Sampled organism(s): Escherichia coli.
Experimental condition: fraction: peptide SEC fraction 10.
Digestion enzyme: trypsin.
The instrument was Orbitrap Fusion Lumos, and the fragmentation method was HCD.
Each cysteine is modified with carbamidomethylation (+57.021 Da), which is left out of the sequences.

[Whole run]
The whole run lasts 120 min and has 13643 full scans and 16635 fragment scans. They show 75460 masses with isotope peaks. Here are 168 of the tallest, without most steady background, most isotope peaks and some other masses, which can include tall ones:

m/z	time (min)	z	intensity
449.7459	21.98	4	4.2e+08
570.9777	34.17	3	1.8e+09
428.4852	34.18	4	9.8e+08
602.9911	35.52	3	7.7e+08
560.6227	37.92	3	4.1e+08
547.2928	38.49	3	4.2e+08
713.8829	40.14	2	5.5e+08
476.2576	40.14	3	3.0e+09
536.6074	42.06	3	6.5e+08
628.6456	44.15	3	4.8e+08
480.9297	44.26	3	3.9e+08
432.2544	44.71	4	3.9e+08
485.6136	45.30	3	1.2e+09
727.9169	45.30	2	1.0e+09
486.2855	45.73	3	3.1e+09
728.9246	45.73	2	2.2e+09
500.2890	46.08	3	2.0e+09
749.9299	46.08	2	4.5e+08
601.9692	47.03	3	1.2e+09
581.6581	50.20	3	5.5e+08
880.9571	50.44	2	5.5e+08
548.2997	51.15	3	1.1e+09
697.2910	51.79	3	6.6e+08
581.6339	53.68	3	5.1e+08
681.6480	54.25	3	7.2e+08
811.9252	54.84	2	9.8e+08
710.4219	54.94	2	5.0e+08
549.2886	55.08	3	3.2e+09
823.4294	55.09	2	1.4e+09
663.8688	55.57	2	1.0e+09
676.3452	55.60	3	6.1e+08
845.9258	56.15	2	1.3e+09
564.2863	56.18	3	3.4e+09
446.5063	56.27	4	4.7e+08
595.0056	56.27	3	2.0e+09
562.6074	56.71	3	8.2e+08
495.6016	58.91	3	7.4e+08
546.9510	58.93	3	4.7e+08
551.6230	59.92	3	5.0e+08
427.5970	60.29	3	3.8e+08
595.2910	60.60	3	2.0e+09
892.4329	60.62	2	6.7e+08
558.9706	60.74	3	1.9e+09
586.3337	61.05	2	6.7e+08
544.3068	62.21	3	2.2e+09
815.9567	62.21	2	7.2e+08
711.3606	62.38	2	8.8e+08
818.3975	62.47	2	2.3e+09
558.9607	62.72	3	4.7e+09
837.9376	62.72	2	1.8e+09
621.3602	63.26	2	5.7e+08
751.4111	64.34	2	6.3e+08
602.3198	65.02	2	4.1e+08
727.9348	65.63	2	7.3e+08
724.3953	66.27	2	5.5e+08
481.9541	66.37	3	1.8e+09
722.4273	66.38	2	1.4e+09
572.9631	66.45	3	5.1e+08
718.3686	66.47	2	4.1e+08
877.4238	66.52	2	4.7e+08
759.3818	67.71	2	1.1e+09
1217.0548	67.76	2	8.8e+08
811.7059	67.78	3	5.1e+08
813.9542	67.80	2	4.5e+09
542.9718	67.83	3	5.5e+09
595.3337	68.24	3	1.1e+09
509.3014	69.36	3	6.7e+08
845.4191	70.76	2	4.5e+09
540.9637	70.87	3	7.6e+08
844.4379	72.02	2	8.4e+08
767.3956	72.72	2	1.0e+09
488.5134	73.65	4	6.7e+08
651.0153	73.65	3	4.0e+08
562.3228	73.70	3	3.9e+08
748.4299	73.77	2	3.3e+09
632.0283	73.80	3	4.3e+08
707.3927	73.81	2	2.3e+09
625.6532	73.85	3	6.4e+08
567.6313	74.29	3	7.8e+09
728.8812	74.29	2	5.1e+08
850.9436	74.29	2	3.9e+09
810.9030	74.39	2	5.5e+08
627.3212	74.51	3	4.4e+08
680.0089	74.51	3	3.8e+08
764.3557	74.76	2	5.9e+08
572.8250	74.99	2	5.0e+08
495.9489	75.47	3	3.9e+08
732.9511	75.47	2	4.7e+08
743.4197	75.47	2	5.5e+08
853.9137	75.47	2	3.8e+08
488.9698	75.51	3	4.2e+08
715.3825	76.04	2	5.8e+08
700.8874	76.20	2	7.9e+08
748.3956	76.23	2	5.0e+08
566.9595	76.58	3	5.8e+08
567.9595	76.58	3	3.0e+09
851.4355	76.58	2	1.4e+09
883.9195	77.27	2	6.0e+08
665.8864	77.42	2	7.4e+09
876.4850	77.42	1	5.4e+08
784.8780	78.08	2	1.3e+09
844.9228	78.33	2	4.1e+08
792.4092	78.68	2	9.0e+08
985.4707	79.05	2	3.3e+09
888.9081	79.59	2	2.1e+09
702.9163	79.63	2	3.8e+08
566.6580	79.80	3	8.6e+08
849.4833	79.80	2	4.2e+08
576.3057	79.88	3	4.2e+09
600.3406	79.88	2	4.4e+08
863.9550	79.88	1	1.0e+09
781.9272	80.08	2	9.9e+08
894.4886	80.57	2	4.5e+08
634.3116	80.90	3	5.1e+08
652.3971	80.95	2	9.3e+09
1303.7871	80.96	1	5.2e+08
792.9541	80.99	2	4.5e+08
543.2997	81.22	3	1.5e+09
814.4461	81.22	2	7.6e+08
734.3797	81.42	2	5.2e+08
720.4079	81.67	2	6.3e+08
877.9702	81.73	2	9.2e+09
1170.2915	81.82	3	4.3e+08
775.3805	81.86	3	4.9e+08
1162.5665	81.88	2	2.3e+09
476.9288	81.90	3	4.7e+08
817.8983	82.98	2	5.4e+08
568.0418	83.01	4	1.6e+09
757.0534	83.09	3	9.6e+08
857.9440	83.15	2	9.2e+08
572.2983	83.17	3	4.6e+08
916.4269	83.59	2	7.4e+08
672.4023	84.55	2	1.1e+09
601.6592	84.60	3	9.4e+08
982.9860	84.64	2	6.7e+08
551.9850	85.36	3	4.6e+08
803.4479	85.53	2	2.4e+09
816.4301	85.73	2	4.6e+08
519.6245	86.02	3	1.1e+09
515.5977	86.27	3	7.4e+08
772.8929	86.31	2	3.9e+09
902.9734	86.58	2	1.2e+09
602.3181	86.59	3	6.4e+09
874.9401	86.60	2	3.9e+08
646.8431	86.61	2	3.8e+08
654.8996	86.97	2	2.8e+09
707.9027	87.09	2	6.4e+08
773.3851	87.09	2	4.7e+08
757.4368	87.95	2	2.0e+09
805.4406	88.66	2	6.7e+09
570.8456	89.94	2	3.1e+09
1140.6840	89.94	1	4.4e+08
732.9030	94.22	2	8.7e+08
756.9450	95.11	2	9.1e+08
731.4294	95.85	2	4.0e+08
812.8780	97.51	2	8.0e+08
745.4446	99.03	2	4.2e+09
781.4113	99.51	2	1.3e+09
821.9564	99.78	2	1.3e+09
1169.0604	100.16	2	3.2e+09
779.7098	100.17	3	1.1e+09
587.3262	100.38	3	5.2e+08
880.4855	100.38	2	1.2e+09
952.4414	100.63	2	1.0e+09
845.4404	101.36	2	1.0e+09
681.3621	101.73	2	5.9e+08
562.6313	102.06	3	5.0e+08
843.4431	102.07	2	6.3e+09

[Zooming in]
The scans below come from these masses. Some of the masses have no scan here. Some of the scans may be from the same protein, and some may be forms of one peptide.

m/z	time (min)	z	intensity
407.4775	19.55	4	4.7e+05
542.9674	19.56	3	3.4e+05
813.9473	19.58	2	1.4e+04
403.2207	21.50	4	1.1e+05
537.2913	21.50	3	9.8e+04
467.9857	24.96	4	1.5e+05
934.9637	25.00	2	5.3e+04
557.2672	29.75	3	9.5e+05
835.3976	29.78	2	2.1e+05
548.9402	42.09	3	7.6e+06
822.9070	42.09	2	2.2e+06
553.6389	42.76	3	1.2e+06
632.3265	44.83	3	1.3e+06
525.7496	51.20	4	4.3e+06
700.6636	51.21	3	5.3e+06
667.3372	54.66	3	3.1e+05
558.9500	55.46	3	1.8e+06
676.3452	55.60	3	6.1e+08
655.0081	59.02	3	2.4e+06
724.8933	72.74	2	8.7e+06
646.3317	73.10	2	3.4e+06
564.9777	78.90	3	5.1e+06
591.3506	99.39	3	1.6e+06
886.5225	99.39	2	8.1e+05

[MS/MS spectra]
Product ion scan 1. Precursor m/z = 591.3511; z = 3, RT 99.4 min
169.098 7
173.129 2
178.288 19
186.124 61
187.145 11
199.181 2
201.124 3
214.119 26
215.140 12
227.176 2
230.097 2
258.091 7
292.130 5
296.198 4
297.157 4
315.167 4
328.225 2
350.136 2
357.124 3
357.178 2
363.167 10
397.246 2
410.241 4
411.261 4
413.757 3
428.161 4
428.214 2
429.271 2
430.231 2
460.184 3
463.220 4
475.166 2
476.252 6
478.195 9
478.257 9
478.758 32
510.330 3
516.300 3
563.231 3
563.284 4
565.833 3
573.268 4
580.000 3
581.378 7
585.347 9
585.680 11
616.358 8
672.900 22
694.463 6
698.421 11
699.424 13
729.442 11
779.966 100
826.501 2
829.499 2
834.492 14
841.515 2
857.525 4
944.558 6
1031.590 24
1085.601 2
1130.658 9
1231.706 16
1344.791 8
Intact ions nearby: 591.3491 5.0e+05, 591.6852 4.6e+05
Assignment: NVTIITVSSYIAHLLK
Confidence in the match: 99%
Alternatives: none in contention
Peak labels: 779.966 y14(2+) | 186.124 a2 | 214.119 b2 | 1031.590 y9 | 672.900 y12(2+) | 1231.706 y11 | 215.140 int TI | 585.680 parent-NH3(3+) | 729.442 y13(2+) | 187.145 y3(2+) | 585.347 parent-H2O(3+) | 1130.658 y10 | 1344.791 y12 | 616.358 y11(2+) | 581.378 y5 | 944.558 y8 | 694.463 y6 | 315.167 b3 | 857.525 y7 | 297.157 b3-H2O | 410.241 b4-H2O | 201.124 int VT | 565.833 y10(2+) | 516.300 y9(2+) | 199.181 int II-CO | 227.176 int II | 328.225 int TII | 429.271 y7(2+) | 173.129 int VT-CO | 829.499 y15(2+)

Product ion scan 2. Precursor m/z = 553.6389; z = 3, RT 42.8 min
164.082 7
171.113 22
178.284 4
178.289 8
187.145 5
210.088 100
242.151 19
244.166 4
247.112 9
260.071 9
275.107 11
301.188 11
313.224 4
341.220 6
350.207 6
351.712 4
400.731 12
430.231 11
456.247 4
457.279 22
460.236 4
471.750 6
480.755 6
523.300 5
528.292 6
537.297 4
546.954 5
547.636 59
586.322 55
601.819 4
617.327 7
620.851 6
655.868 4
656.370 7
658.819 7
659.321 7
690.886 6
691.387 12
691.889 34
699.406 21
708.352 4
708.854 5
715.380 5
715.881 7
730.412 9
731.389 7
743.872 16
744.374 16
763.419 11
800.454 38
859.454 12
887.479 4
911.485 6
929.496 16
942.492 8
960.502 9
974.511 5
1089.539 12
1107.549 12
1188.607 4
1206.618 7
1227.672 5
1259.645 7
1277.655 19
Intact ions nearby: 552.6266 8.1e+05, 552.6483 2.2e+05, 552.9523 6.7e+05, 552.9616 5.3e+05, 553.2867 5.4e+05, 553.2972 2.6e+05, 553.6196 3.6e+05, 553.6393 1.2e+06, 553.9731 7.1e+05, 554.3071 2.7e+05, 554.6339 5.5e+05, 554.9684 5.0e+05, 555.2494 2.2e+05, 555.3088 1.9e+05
Assignment: VKNTSSLETIEGVGPK
Confidence in the match: 99%
Alternatives: none in contention
Peak labels: 547.636 parent-H2O(3+) | 586.322 y6 | 800.454 y8 | 457.279 y5 | 699.406 y7 | 929.496 y9 | 859.454 b8 | 400.731 y8(2+) | 430.231 b8(2+) | 301.188 y3 | 960.502 b9 | 730.412 b7 | 942.492 b9-H2O | 1259.645 b12 | 617.327 b6 | 480.755 b9(2+) | 528.292 b10-H2O(2+) | 471.750 b9-H2O(2+) | 350.207 y7(2+) | 911.485 y9-H2O | 537.297 b10(2+) | 601.819 b11(2+) | 244.166 y2 | 456.247 y9-H2O(2+)

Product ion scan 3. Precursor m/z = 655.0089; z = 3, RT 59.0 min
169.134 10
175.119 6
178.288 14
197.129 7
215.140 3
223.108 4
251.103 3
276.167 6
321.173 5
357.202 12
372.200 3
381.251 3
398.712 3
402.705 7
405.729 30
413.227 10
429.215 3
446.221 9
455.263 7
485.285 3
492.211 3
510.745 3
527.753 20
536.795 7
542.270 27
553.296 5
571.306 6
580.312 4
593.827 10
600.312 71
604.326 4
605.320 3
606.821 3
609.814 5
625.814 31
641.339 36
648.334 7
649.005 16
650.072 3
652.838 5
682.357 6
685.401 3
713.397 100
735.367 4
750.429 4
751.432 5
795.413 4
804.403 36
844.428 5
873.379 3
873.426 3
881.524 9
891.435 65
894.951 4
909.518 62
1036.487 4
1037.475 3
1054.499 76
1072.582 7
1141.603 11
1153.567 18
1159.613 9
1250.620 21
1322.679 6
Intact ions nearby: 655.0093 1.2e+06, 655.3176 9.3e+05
Assignment: RGSAIDLPVYSYVEHTR
Confidence in the match: 99%
Alternatives: none in contention
Peak labels: 713.397 b7 | 1054.499 y8 | 600.312 b6 | 891.435 y7 | 909.518 b9 | 804.403 y6 | 641.339 y5 | 625.814 y10(2+) | 405.729 b8(2+) | 542.270 y4 | 1250.620 y10 | 527.753 y8(2+) | 1153.567 y9 | 649.005 parent-H2O(3+) | 357.202 b7(2+) | 1141.603 b11-H2O | 413.227 y3 | 169.134 int PV-CO | 881.524 a9 | 1159.613 b11 | 446.221 y7(2+) | 1072.582 b10 | 197.129 int PV | 402.705 y6(2+) | 536.795 b10(2+) | 455.263 b9(2+) | 1322.679 b12 | 571.306 b11-H2O(2+) | 682.357 y11(2+) | 175.119 y1 | 276.167 y2 | 652.838 b12-H2O(2+) | 321.173 y5(2+) | 844.428 b15(2+) | 223.108 int YS-CO | 580.312 b11(2+) | 1036.487 y8-H2O | 894.951 b16(2+) | 685.401 a7 | 251.103 int YS | 873.426 y7-H2O | 485.285 b5 | 372.200 b4 | 1037.475 y8-NH3

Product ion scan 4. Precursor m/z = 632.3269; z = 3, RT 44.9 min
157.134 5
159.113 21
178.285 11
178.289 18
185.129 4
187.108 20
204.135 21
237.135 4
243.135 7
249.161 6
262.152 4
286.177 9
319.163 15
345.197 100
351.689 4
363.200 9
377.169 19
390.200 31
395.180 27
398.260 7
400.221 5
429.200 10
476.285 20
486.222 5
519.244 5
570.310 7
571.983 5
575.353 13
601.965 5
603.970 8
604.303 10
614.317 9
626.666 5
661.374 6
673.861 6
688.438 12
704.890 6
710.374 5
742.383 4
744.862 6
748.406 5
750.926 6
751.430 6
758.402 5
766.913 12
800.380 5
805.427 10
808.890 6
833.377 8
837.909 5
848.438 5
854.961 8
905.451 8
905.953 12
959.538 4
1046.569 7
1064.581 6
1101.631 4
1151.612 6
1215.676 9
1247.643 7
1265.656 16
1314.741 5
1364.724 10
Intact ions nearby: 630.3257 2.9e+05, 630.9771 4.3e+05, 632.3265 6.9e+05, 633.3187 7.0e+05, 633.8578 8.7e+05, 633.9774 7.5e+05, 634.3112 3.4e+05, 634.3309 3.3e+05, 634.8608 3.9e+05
Assignment: unidentified

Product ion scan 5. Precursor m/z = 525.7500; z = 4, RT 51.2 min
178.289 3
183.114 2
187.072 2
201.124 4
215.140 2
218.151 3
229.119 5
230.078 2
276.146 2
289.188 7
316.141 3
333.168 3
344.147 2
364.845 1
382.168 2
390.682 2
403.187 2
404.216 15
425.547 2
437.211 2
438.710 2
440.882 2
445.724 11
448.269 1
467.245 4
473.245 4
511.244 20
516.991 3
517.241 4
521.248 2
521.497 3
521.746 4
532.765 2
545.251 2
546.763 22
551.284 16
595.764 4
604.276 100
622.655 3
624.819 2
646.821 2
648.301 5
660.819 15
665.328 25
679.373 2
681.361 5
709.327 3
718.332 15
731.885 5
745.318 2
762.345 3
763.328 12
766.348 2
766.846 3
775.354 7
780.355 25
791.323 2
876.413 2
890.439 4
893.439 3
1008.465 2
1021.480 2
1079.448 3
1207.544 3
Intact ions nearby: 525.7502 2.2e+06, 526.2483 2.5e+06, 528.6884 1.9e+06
Assignment: KYRPETDMADLDNFDAAK
Confidence in the match: 99%
Alternatives: none in contention
Peak labels: 604.276 b10(2+) | 665.328 y6 | 780.355 y7 | 546.763 b9(2+) | 511.244 b8(2+) | 551.284 y5 | 718.332 b12(2+) | 660.819 b11(2+) | 404.216 y4 | 763.328 y7-NH3 | 445.724 b7(2+) | 775.354 b13(2+) | 289.188 y3 | 648.301 y6-NH3 | 229.119 int DL | 201.124 y2-NH3 | 517.241 b13(3+) | 890.439 b7 | 521.746 parent-NH3(4+) 13C | 595.764 b10-NH3(2+) | 218.151 y2 | 766.846 b13-NH3(2+) | 1207.544 b10 | 762.345 y7-H2O | 709.327 b12-H2O(2+) | 893.439 y8 | 333.168 y6(2+) | 521.497 parent-NH3(4+) | 390.682 y7(2+) | 766.348 b13-H2O(2+) | 187.072 int AD | 521.248 parent-H2O(4+) | 1008.465 y9 | 230.078 int DN | 438.710 y8-NH3(2+) | 276.146 y5(2+) | 437.211 b7-NH3(2+) | 344.147 int DLD | 440.882 b11(3+) | 1021.480 b8 | 382.168 y7-NH3(2+) | 876.413 y8-NH3 | 403.187 b10(3+) | 448.269 b3 | 364.845 b9(3+)

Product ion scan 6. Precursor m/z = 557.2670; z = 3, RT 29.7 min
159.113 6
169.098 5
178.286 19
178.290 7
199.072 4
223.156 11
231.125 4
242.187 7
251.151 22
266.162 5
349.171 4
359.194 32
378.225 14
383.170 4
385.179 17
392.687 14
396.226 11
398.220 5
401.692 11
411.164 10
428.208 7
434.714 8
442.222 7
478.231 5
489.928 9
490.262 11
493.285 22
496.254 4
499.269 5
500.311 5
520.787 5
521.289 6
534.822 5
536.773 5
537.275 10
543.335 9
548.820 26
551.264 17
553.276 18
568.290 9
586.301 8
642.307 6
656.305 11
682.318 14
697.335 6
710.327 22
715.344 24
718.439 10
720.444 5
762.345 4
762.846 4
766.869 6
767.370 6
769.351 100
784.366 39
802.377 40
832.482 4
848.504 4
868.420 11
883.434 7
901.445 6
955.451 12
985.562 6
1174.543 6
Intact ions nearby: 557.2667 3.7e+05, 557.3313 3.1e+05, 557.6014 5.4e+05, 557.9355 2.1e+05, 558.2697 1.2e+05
Assignment: HLFTSESVSEGHPDK
Confidence in the match: 99%
Alternatives: none in contention
Peak labels: 769.351 y7 | 802.377 b7 | 784.366 b7-H2O | 359.194 y3 | 715.344 b6 | 251.151 b2 | 710.327 y13(2+) | 553.276 y5 | 385.179 y7(2+) | 551.264 parent-H2O(3+) | 682.318 y6 | 392.687 b7-H2O(2+) | 955.451 y9 | 656.305 b12(2+) | 401.692 b7(2+) | 868.420 y8 | 223.156 a2 | 411.164 int SEGH | 568.290 b5-H2O | 434.714 y8(2+) | 586.301 b5 | 883.434 b8-H2O | 442.222 b8-H2O(2+) | 1174.543 b11 | 901.445 b8 | 697.335 b6-H2O | 767.370 y14(2+) 13C | 766.869 y14(2+) | 478.231 y9(2+) | 398.220 b3 | 499.269 b4 | 762.846 b14(2+) 13C | 496.254 y4 | 349.171 b6-H2O(2+) | 762.345 b14(2+)

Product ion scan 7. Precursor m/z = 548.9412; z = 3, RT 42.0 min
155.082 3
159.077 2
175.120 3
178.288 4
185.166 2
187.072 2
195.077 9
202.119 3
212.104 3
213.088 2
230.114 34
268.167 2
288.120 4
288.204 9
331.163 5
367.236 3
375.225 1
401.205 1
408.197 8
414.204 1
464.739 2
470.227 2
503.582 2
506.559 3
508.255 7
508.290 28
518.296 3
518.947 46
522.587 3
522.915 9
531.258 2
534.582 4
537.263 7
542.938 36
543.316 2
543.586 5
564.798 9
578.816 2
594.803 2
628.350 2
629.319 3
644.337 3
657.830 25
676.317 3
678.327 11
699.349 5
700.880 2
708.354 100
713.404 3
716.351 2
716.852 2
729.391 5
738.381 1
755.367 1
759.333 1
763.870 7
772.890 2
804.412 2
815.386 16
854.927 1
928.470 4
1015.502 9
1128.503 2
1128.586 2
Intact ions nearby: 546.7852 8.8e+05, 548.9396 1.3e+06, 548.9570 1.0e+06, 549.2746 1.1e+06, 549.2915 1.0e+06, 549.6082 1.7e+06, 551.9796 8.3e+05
Assignment: TQTGELSIHCTELR
Confidence in the match: 99%
Alternatives: none in contention
Peak labels: 708.354 y12(2+) | 542.938 parent-H2O(3+) | 230.114 b2 | 657.830 y11(2+) | 815.386 y6 | 678.327 y5 | 564.798 y9(2+) | 1015.502 y8 | 288.204 y2 | 408.197 y6(2+) | 763.870 y13-NH3(2+) | 508.255 y8(2+) | 699.349 y12-H2O(2+) | 331.163 b3 | 928.470 y7 | 288.120 int TGE | 629.319 y10(2+) | 212.104 b2-H2O | 202.119 a2 | 518.296 y4 | 175.120 y1 | 464.739 y7(2+) | 213.088 b2-NH3 | 1128.586 y9 | 159.077 int TG | 187.072 int GE | 401.205 int TGEL

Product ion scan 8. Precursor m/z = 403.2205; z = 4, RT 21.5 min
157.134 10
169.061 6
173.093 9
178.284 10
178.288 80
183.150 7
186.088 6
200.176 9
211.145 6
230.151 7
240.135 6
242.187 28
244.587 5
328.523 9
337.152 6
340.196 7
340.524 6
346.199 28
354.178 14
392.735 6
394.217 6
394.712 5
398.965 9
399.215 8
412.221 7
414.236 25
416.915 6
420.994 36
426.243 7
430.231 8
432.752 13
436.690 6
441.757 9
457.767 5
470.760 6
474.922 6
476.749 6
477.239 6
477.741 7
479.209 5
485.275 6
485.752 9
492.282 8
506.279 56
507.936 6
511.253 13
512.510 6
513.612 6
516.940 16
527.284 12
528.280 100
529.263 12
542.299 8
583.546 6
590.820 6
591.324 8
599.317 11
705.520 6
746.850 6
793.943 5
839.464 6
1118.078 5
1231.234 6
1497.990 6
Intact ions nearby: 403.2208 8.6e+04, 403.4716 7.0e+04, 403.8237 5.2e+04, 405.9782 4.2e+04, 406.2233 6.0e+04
Assignment: ATKEPIKNEANN[Ammonia-loss]GLK
Confidence in the match: 60%
Alternatives: ATKEPIKNEAN[Ammonia-loss]NGLK - 15%
Same sequence; the site is what is uncertain.
Peak labels under the best match: 528.280 y5 | 506.279 b9(2+) | 242.187 y2-H2O | 414.236 y4 | 511.253 y5-NH3 | 432.752 b8-H2O(2+) | 527.284 b5 | 599.317 y6 | 173.093 b2 | 441.757 b8(2+) | 485.752 y9(2+) | 398.965 parent-NH3(4+) | 399.215 parent-NH3(4+) 13C | 430.231 b4 | 542.299 y10(2+) | 591.324 y11(2+) 13C | 230.151 int TK | 477.741 y9-NH3(2+) 13C | 183.150 int PI-CO | 412.221 b4-H2O | 186.088 int AN | 590.820 y11(2+) | 211.145 int PI | 513.612 y14(3+) | 477.239 y9-NH3(2+) | 394.217 y11(3+) | 485.275 int IKNE | 476.749 y9-H2O(2+)

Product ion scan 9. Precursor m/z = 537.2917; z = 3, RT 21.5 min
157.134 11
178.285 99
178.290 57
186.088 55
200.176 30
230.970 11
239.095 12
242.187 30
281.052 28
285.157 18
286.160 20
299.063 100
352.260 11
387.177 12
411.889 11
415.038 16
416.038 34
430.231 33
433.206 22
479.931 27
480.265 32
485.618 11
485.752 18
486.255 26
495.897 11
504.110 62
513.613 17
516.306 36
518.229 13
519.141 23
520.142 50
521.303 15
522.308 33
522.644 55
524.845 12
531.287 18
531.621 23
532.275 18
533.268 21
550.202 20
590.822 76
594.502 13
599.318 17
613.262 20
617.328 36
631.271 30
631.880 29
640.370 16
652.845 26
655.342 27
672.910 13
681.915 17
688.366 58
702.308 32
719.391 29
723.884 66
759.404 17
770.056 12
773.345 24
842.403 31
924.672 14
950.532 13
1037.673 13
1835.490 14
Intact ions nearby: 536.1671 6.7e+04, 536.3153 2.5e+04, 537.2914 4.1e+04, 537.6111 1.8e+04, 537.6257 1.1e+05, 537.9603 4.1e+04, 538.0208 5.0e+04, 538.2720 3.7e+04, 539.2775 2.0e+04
Assignment: ATKEPIKNEAN[Ammonia-loss]NGLK
Confidence in the match: 20%
Alternatives: ATKEPIKNEANN[Ammonia-loss]GLK - 20%
Same sequence; the site is what is uncertain.
Peak labels under the best match: 590.822 y11(2+) | 430.231 b4 | 480.265 y13(3+) 13C | 842.403 y8 | 242.187 y2-H2O | 719.391 y13(2+) | 479.931 y13(3+) | 655.342 y12(2+) | 531.621 parent-NH3(3+) | 485.752 y9(2+) | 531.287 parent-H2O(3+) | 513.613 y14(3+) | 599.318 y6 | 640.370 b6

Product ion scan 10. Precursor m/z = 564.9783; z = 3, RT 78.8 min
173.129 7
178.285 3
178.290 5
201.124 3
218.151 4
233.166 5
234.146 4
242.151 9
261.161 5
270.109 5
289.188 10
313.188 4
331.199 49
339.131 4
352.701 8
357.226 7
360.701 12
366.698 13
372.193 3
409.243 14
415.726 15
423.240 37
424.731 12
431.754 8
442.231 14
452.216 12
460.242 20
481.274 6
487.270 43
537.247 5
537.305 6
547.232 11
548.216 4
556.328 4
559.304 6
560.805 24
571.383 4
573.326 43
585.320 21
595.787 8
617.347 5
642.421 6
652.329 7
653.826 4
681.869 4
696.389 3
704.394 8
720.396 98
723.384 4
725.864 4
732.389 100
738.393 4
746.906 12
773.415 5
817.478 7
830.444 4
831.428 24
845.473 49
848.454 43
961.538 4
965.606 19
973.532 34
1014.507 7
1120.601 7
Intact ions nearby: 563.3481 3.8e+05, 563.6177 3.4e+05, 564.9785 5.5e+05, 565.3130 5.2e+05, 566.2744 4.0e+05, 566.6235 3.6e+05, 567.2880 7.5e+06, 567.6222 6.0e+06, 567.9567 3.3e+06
Assignment: TVRPMFLQFIEPSK
Confidence in the match: 99%
Alternatives: none in contention
Peak labels: 732.389 b6 | 720.396 y6 | 845.473 b7 | 331.199 y3 | 487.270 b8(2+) | 573.326 y5 | 848.454 y7 | 423.240 b7(2+) | 973.532 b8 | 831.428 y7-NH3 | 560.805 b9(2+) | 585.320 b5 | 460.242 y4 | 415.726 y7-H2O(2+) | 442.231 y4-H2O | 366.698 b6(2+) | 424.731 y7(2+) | 360.701 y6(2+) | 746.906 y12(2+) | 242.151 int LQ | 704.394 a6 | 357.226 b3 | 817.478 a7 | 1120.601 b9 | 173.129 a2 | 481.274 y8(2+) | 559.304 parent-NH3(3+) | 233.166 int FL-CO | 617.347 b10(2+) | 261.161 int FL | 830.444 y7-H2O | 961.538 y8 | 681.869 b11(2+) | 738.393 y12-NH3(2+) | 234.146 y2 | 313.188 y3-H2O | 201.124 b2

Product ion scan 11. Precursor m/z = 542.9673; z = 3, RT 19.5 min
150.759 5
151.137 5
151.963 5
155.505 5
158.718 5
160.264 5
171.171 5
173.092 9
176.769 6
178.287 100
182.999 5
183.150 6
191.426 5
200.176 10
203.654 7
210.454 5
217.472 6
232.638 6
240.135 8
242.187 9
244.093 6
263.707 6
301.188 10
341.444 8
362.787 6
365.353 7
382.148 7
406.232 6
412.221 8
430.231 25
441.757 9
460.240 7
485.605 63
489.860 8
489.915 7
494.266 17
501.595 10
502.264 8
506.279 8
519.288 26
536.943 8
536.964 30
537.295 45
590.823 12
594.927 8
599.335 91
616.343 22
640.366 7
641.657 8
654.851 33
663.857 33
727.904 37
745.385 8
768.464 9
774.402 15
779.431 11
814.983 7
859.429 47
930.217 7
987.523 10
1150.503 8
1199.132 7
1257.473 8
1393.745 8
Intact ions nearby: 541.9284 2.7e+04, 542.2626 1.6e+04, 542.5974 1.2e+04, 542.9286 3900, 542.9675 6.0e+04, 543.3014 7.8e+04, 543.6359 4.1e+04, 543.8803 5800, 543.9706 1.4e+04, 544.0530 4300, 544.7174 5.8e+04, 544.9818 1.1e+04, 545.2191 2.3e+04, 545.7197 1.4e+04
Assignment: ATKEPIKNEANNGLK
Confidence in the match: 99%
Alternatives: none in contention
Peak labels: 599.335 y11(2+) | 485.605 y13(3+) | 859.429 y8 | 537.295 parent-NH3(3+) | 727.904 y13(2+) | 663.857 y12(2+) | 654.851 y12-H2O(2+) | 536.964 parent-H2O(3+) | 519.288 y14(3+) | 430.231 b4 | 616.343 y6 | 494.266 y9(2+) | 590.823 y11-NH3(2+) | 301.188 b3 | 987.523 y9 | 768.464 b7 | 173.092 b2 | 242.187 y2-H2O | 441.757 b8(2+) | 506.279 b9(2+) | 412.221 b4-H2O | 745.385 y7 | 640.366 b6 | 244.093 int NE

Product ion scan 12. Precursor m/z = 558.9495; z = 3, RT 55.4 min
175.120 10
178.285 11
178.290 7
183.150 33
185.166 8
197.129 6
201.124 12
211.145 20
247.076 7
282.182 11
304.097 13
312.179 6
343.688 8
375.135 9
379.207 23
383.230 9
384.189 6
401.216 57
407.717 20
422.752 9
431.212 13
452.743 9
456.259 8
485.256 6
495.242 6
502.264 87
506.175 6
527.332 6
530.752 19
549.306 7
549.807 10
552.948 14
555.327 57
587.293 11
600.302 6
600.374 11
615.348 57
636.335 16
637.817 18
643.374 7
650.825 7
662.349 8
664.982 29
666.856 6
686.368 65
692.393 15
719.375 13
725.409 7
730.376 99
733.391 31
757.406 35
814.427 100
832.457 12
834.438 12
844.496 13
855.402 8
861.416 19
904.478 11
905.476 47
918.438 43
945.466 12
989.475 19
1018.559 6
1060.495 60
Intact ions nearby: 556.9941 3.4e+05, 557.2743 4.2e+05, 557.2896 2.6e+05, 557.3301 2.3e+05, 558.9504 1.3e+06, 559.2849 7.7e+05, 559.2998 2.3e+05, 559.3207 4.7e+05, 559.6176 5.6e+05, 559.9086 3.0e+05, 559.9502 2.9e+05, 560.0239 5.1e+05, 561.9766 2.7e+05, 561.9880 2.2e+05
Assignment: RVEAVMAGMDITPER
Confidence in the match: 99%
Alternatives: none in contention
Peak labels: 814.427 b8 | 730.376 y6 | 502.264 y4 | 686.368 b6 | 1060.495 b10 | 555.327 b5 | 615.348 y5 | 401.216 y3 | 918.438 y8 | 757.406 b7 | 379.207 b7(2+) | 407.717 b8(2+) | 989.475 y9 | 530.752 b10(2+) | 861.416 y7 | 637.817 b12(2+) | 552.948 parent-H2O(3+) | 431.212 y7(2+) | 304.097 int GMD | 945.466 b9 | 587.293 b11(2+) | 175.120 y1 | 375.135 int AGMD | 456.259 b4 | 343.688 b6(2+) | 247.076 int MD | 384.189 y3-NH3 | 495.242 y9(2+) | 527.332 a5
Likely also present: KGQIEYIPFPDKLK (3+), giving 600.374 y5 | 719.375 b6 | 832.457 b7 | 844.496 y7

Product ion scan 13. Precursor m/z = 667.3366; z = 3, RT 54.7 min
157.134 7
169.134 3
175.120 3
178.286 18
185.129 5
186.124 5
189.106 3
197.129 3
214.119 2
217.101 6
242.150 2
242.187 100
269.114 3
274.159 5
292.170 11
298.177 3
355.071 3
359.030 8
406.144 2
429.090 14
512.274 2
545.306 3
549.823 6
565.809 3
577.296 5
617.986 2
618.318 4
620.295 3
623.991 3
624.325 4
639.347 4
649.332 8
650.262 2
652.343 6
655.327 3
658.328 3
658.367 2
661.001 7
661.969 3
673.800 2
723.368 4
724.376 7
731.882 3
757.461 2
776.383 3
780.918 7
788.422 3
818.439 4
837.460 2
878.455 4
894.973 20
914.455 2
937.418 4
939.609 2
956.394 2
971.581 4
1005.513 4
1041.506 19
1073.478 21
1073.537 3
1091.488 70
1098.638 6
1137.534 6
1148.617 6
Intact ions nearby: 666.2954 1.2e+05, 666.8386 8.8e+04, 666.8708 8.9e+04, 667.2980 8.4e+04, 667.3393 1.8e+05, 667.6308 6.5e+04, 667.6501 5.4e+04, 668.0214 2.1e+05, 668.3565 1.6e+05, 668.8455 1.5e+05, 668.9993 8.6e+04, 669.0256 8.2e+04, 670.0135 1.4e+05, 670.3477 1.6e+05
Assignment: TDQSHQCVIIGIAGASASGK
Confidence in the match: 90%
Alternatives: none in contention
Peak labels: 577.296 y7 | 186.124 y2-H2O | 818.439 y10 | 776.383 b15(2+) | 620.295 b11(2+) | 956.394 b8

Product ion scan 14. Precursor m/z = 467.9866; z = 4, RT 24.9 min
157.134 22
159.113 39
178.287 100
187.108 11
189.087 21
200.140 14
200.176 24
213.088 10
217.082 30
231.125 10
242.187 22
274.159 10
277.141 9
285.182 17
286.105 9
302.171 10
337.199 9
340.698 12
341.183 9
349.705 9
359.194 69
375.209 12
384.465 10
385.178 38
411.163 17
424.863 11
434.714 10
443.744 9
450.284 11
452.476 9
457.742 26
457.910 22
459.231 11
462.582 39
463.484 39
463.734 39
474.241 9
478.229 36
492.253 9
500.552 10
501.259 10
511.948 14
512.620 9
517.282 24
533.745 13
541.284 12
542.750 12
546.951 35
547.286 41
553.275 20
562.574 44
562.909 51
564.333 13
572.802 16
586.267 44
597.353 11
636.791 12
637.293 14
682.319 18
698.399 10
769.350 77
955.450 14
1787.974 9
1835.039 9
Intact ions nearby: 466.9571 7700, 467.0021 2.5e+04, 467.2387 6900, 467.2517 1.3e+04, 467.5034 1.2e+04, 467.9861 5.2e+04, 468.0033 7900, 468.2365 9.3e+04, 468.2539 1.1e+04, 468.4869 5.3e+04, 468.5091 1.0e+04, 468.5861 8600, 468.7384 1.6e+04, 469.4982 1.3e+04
Compared with scan 6, this peptide measures about 199.14 Da heavier. The peaks in common include scan 6's y3, y5, y6, y7, y7(2+), y8(2+), y9 and y9(2+). Shifted by that mass, divided by the ion's charge: scan 6's b2 to 450.284 (b4 here), b3 to 597.353 (b5 here), b4 to 698.399 (b6 here), b7(2+) to 501.259 (b9(2+) here).
Assignment: AKHLFTSESVSEGHPDK
Confidence in the match: 99%
Alternatives: none in contention
Peak labels: 769.350 y7 | 359.194 y3 | 586.267 y11(2+) | 463.734 parent-H2O(4+) 13C | 463.484 parent-H2O(4+) | 159.113 int SV-CO | 385.178 y7(2+) | 478.229 y9(2+) | 217.082 int SE | 457.742 b8(2+) | 189.087 int TS | 553.275 y5 | 682.319 y6 | 411.163 int SEGH | 955.450 y9 | 637.293 y12(2+) 13C | 200.140 b2 | 533.745 y10-H2O(2+) | 542.750 y10(2+) | 636.791 y12(2+) | 340.698 b6-H2O(2+) | 450.284 b4 | 597.353 b5 | 187.108 int SV | 424.863 y12(3+) | 434.714 y8(2+) | 501.259 b9(2+) | 698.399 b6 | 213.088 int PD | 277.141 y5(2+) | 349.705 b6(2+) | 492.253 b9-H2O(2+) | 337.199 b3 | 341.183 y3-H2O

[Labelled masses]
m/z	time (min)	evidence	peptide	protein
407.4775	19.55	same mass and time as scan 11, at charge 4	ATKEPIKNEANNGLK	ppiB
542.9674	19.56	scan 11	ATKEPIKNEANNGLK	ppiB
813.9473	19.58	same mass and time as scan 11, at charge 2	ATKEPIKNEANNGLK	ppiB
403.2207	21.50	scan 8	ATKEPIKNEANN[Ammonia-loss]GLK (uncertain)	ppiB, if the peptide is right
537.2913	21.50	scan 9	ATKEPIKNEAN[Ammonia-loss]NGLK (only a guess)	ppiB, if the peptide is right
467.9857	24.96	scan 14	AKHLFTSESVSEGHPDK	metK
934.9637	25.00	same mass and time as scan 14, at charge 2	AKHLFTSESVSEGHPDK	metK
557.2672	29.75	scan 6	HLFTSESVSEGHPDK	metK
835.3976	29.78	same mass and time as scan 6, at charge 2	HLFTSESVSEGHPDK	metK
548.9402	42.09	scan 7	TQTGELSIHCTELR	lysU
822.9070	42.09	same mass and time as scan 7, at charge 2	TQTGELSIHCTELR	lysU
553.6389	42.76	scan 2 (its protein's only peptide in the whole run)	VKNTSSLETIEGVGPK	uvrC (rests on one peptide)
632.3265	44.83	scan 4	unknown	-
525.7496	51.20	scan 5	KYRPETDMADLDNFDAAK	lysU
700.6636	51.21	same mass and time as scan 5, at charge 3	KYRPETDMADLDNFDAAK	lysU
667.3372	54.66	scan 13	TDQSHQCVIIGIAGASASGK	udk
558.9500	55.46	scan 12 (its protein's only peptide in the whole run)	RVEAVMAGMDITPER	artI (rests on one peptide)
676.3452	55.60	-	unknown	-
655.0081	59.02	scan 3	RGSAIDLPVYSYVEHTR	udk
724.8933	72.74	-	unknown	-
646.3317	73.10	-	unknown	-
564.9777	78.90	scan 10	TVRPMFLQFIEPSK	udk
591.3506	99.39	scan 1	NVTIITVSSYIAHLLK	yciT
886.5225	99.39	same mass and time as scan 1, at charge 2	NVTIITVSSYIAHLLK	yciT

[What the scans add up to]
- Scans 3, 10 and 13: 3 peptides of Uridine kinase (udk, P0A8F6). These scans cover residues 2-21, 86-102 and 171-184 of its 213 residues.
- Scans 5 and 7: 2 peptides of Lysine--tRNA ligase, heat inducible (lysU, P0A8N6). These scans cover residues 131-144 and 335-352 of its 505 residues.
- Scans 6 and 14: 2 peptides of S-adenosylmethionine synthase (metK, P0A819). These scans cover residues 2-18 of its 384 residues.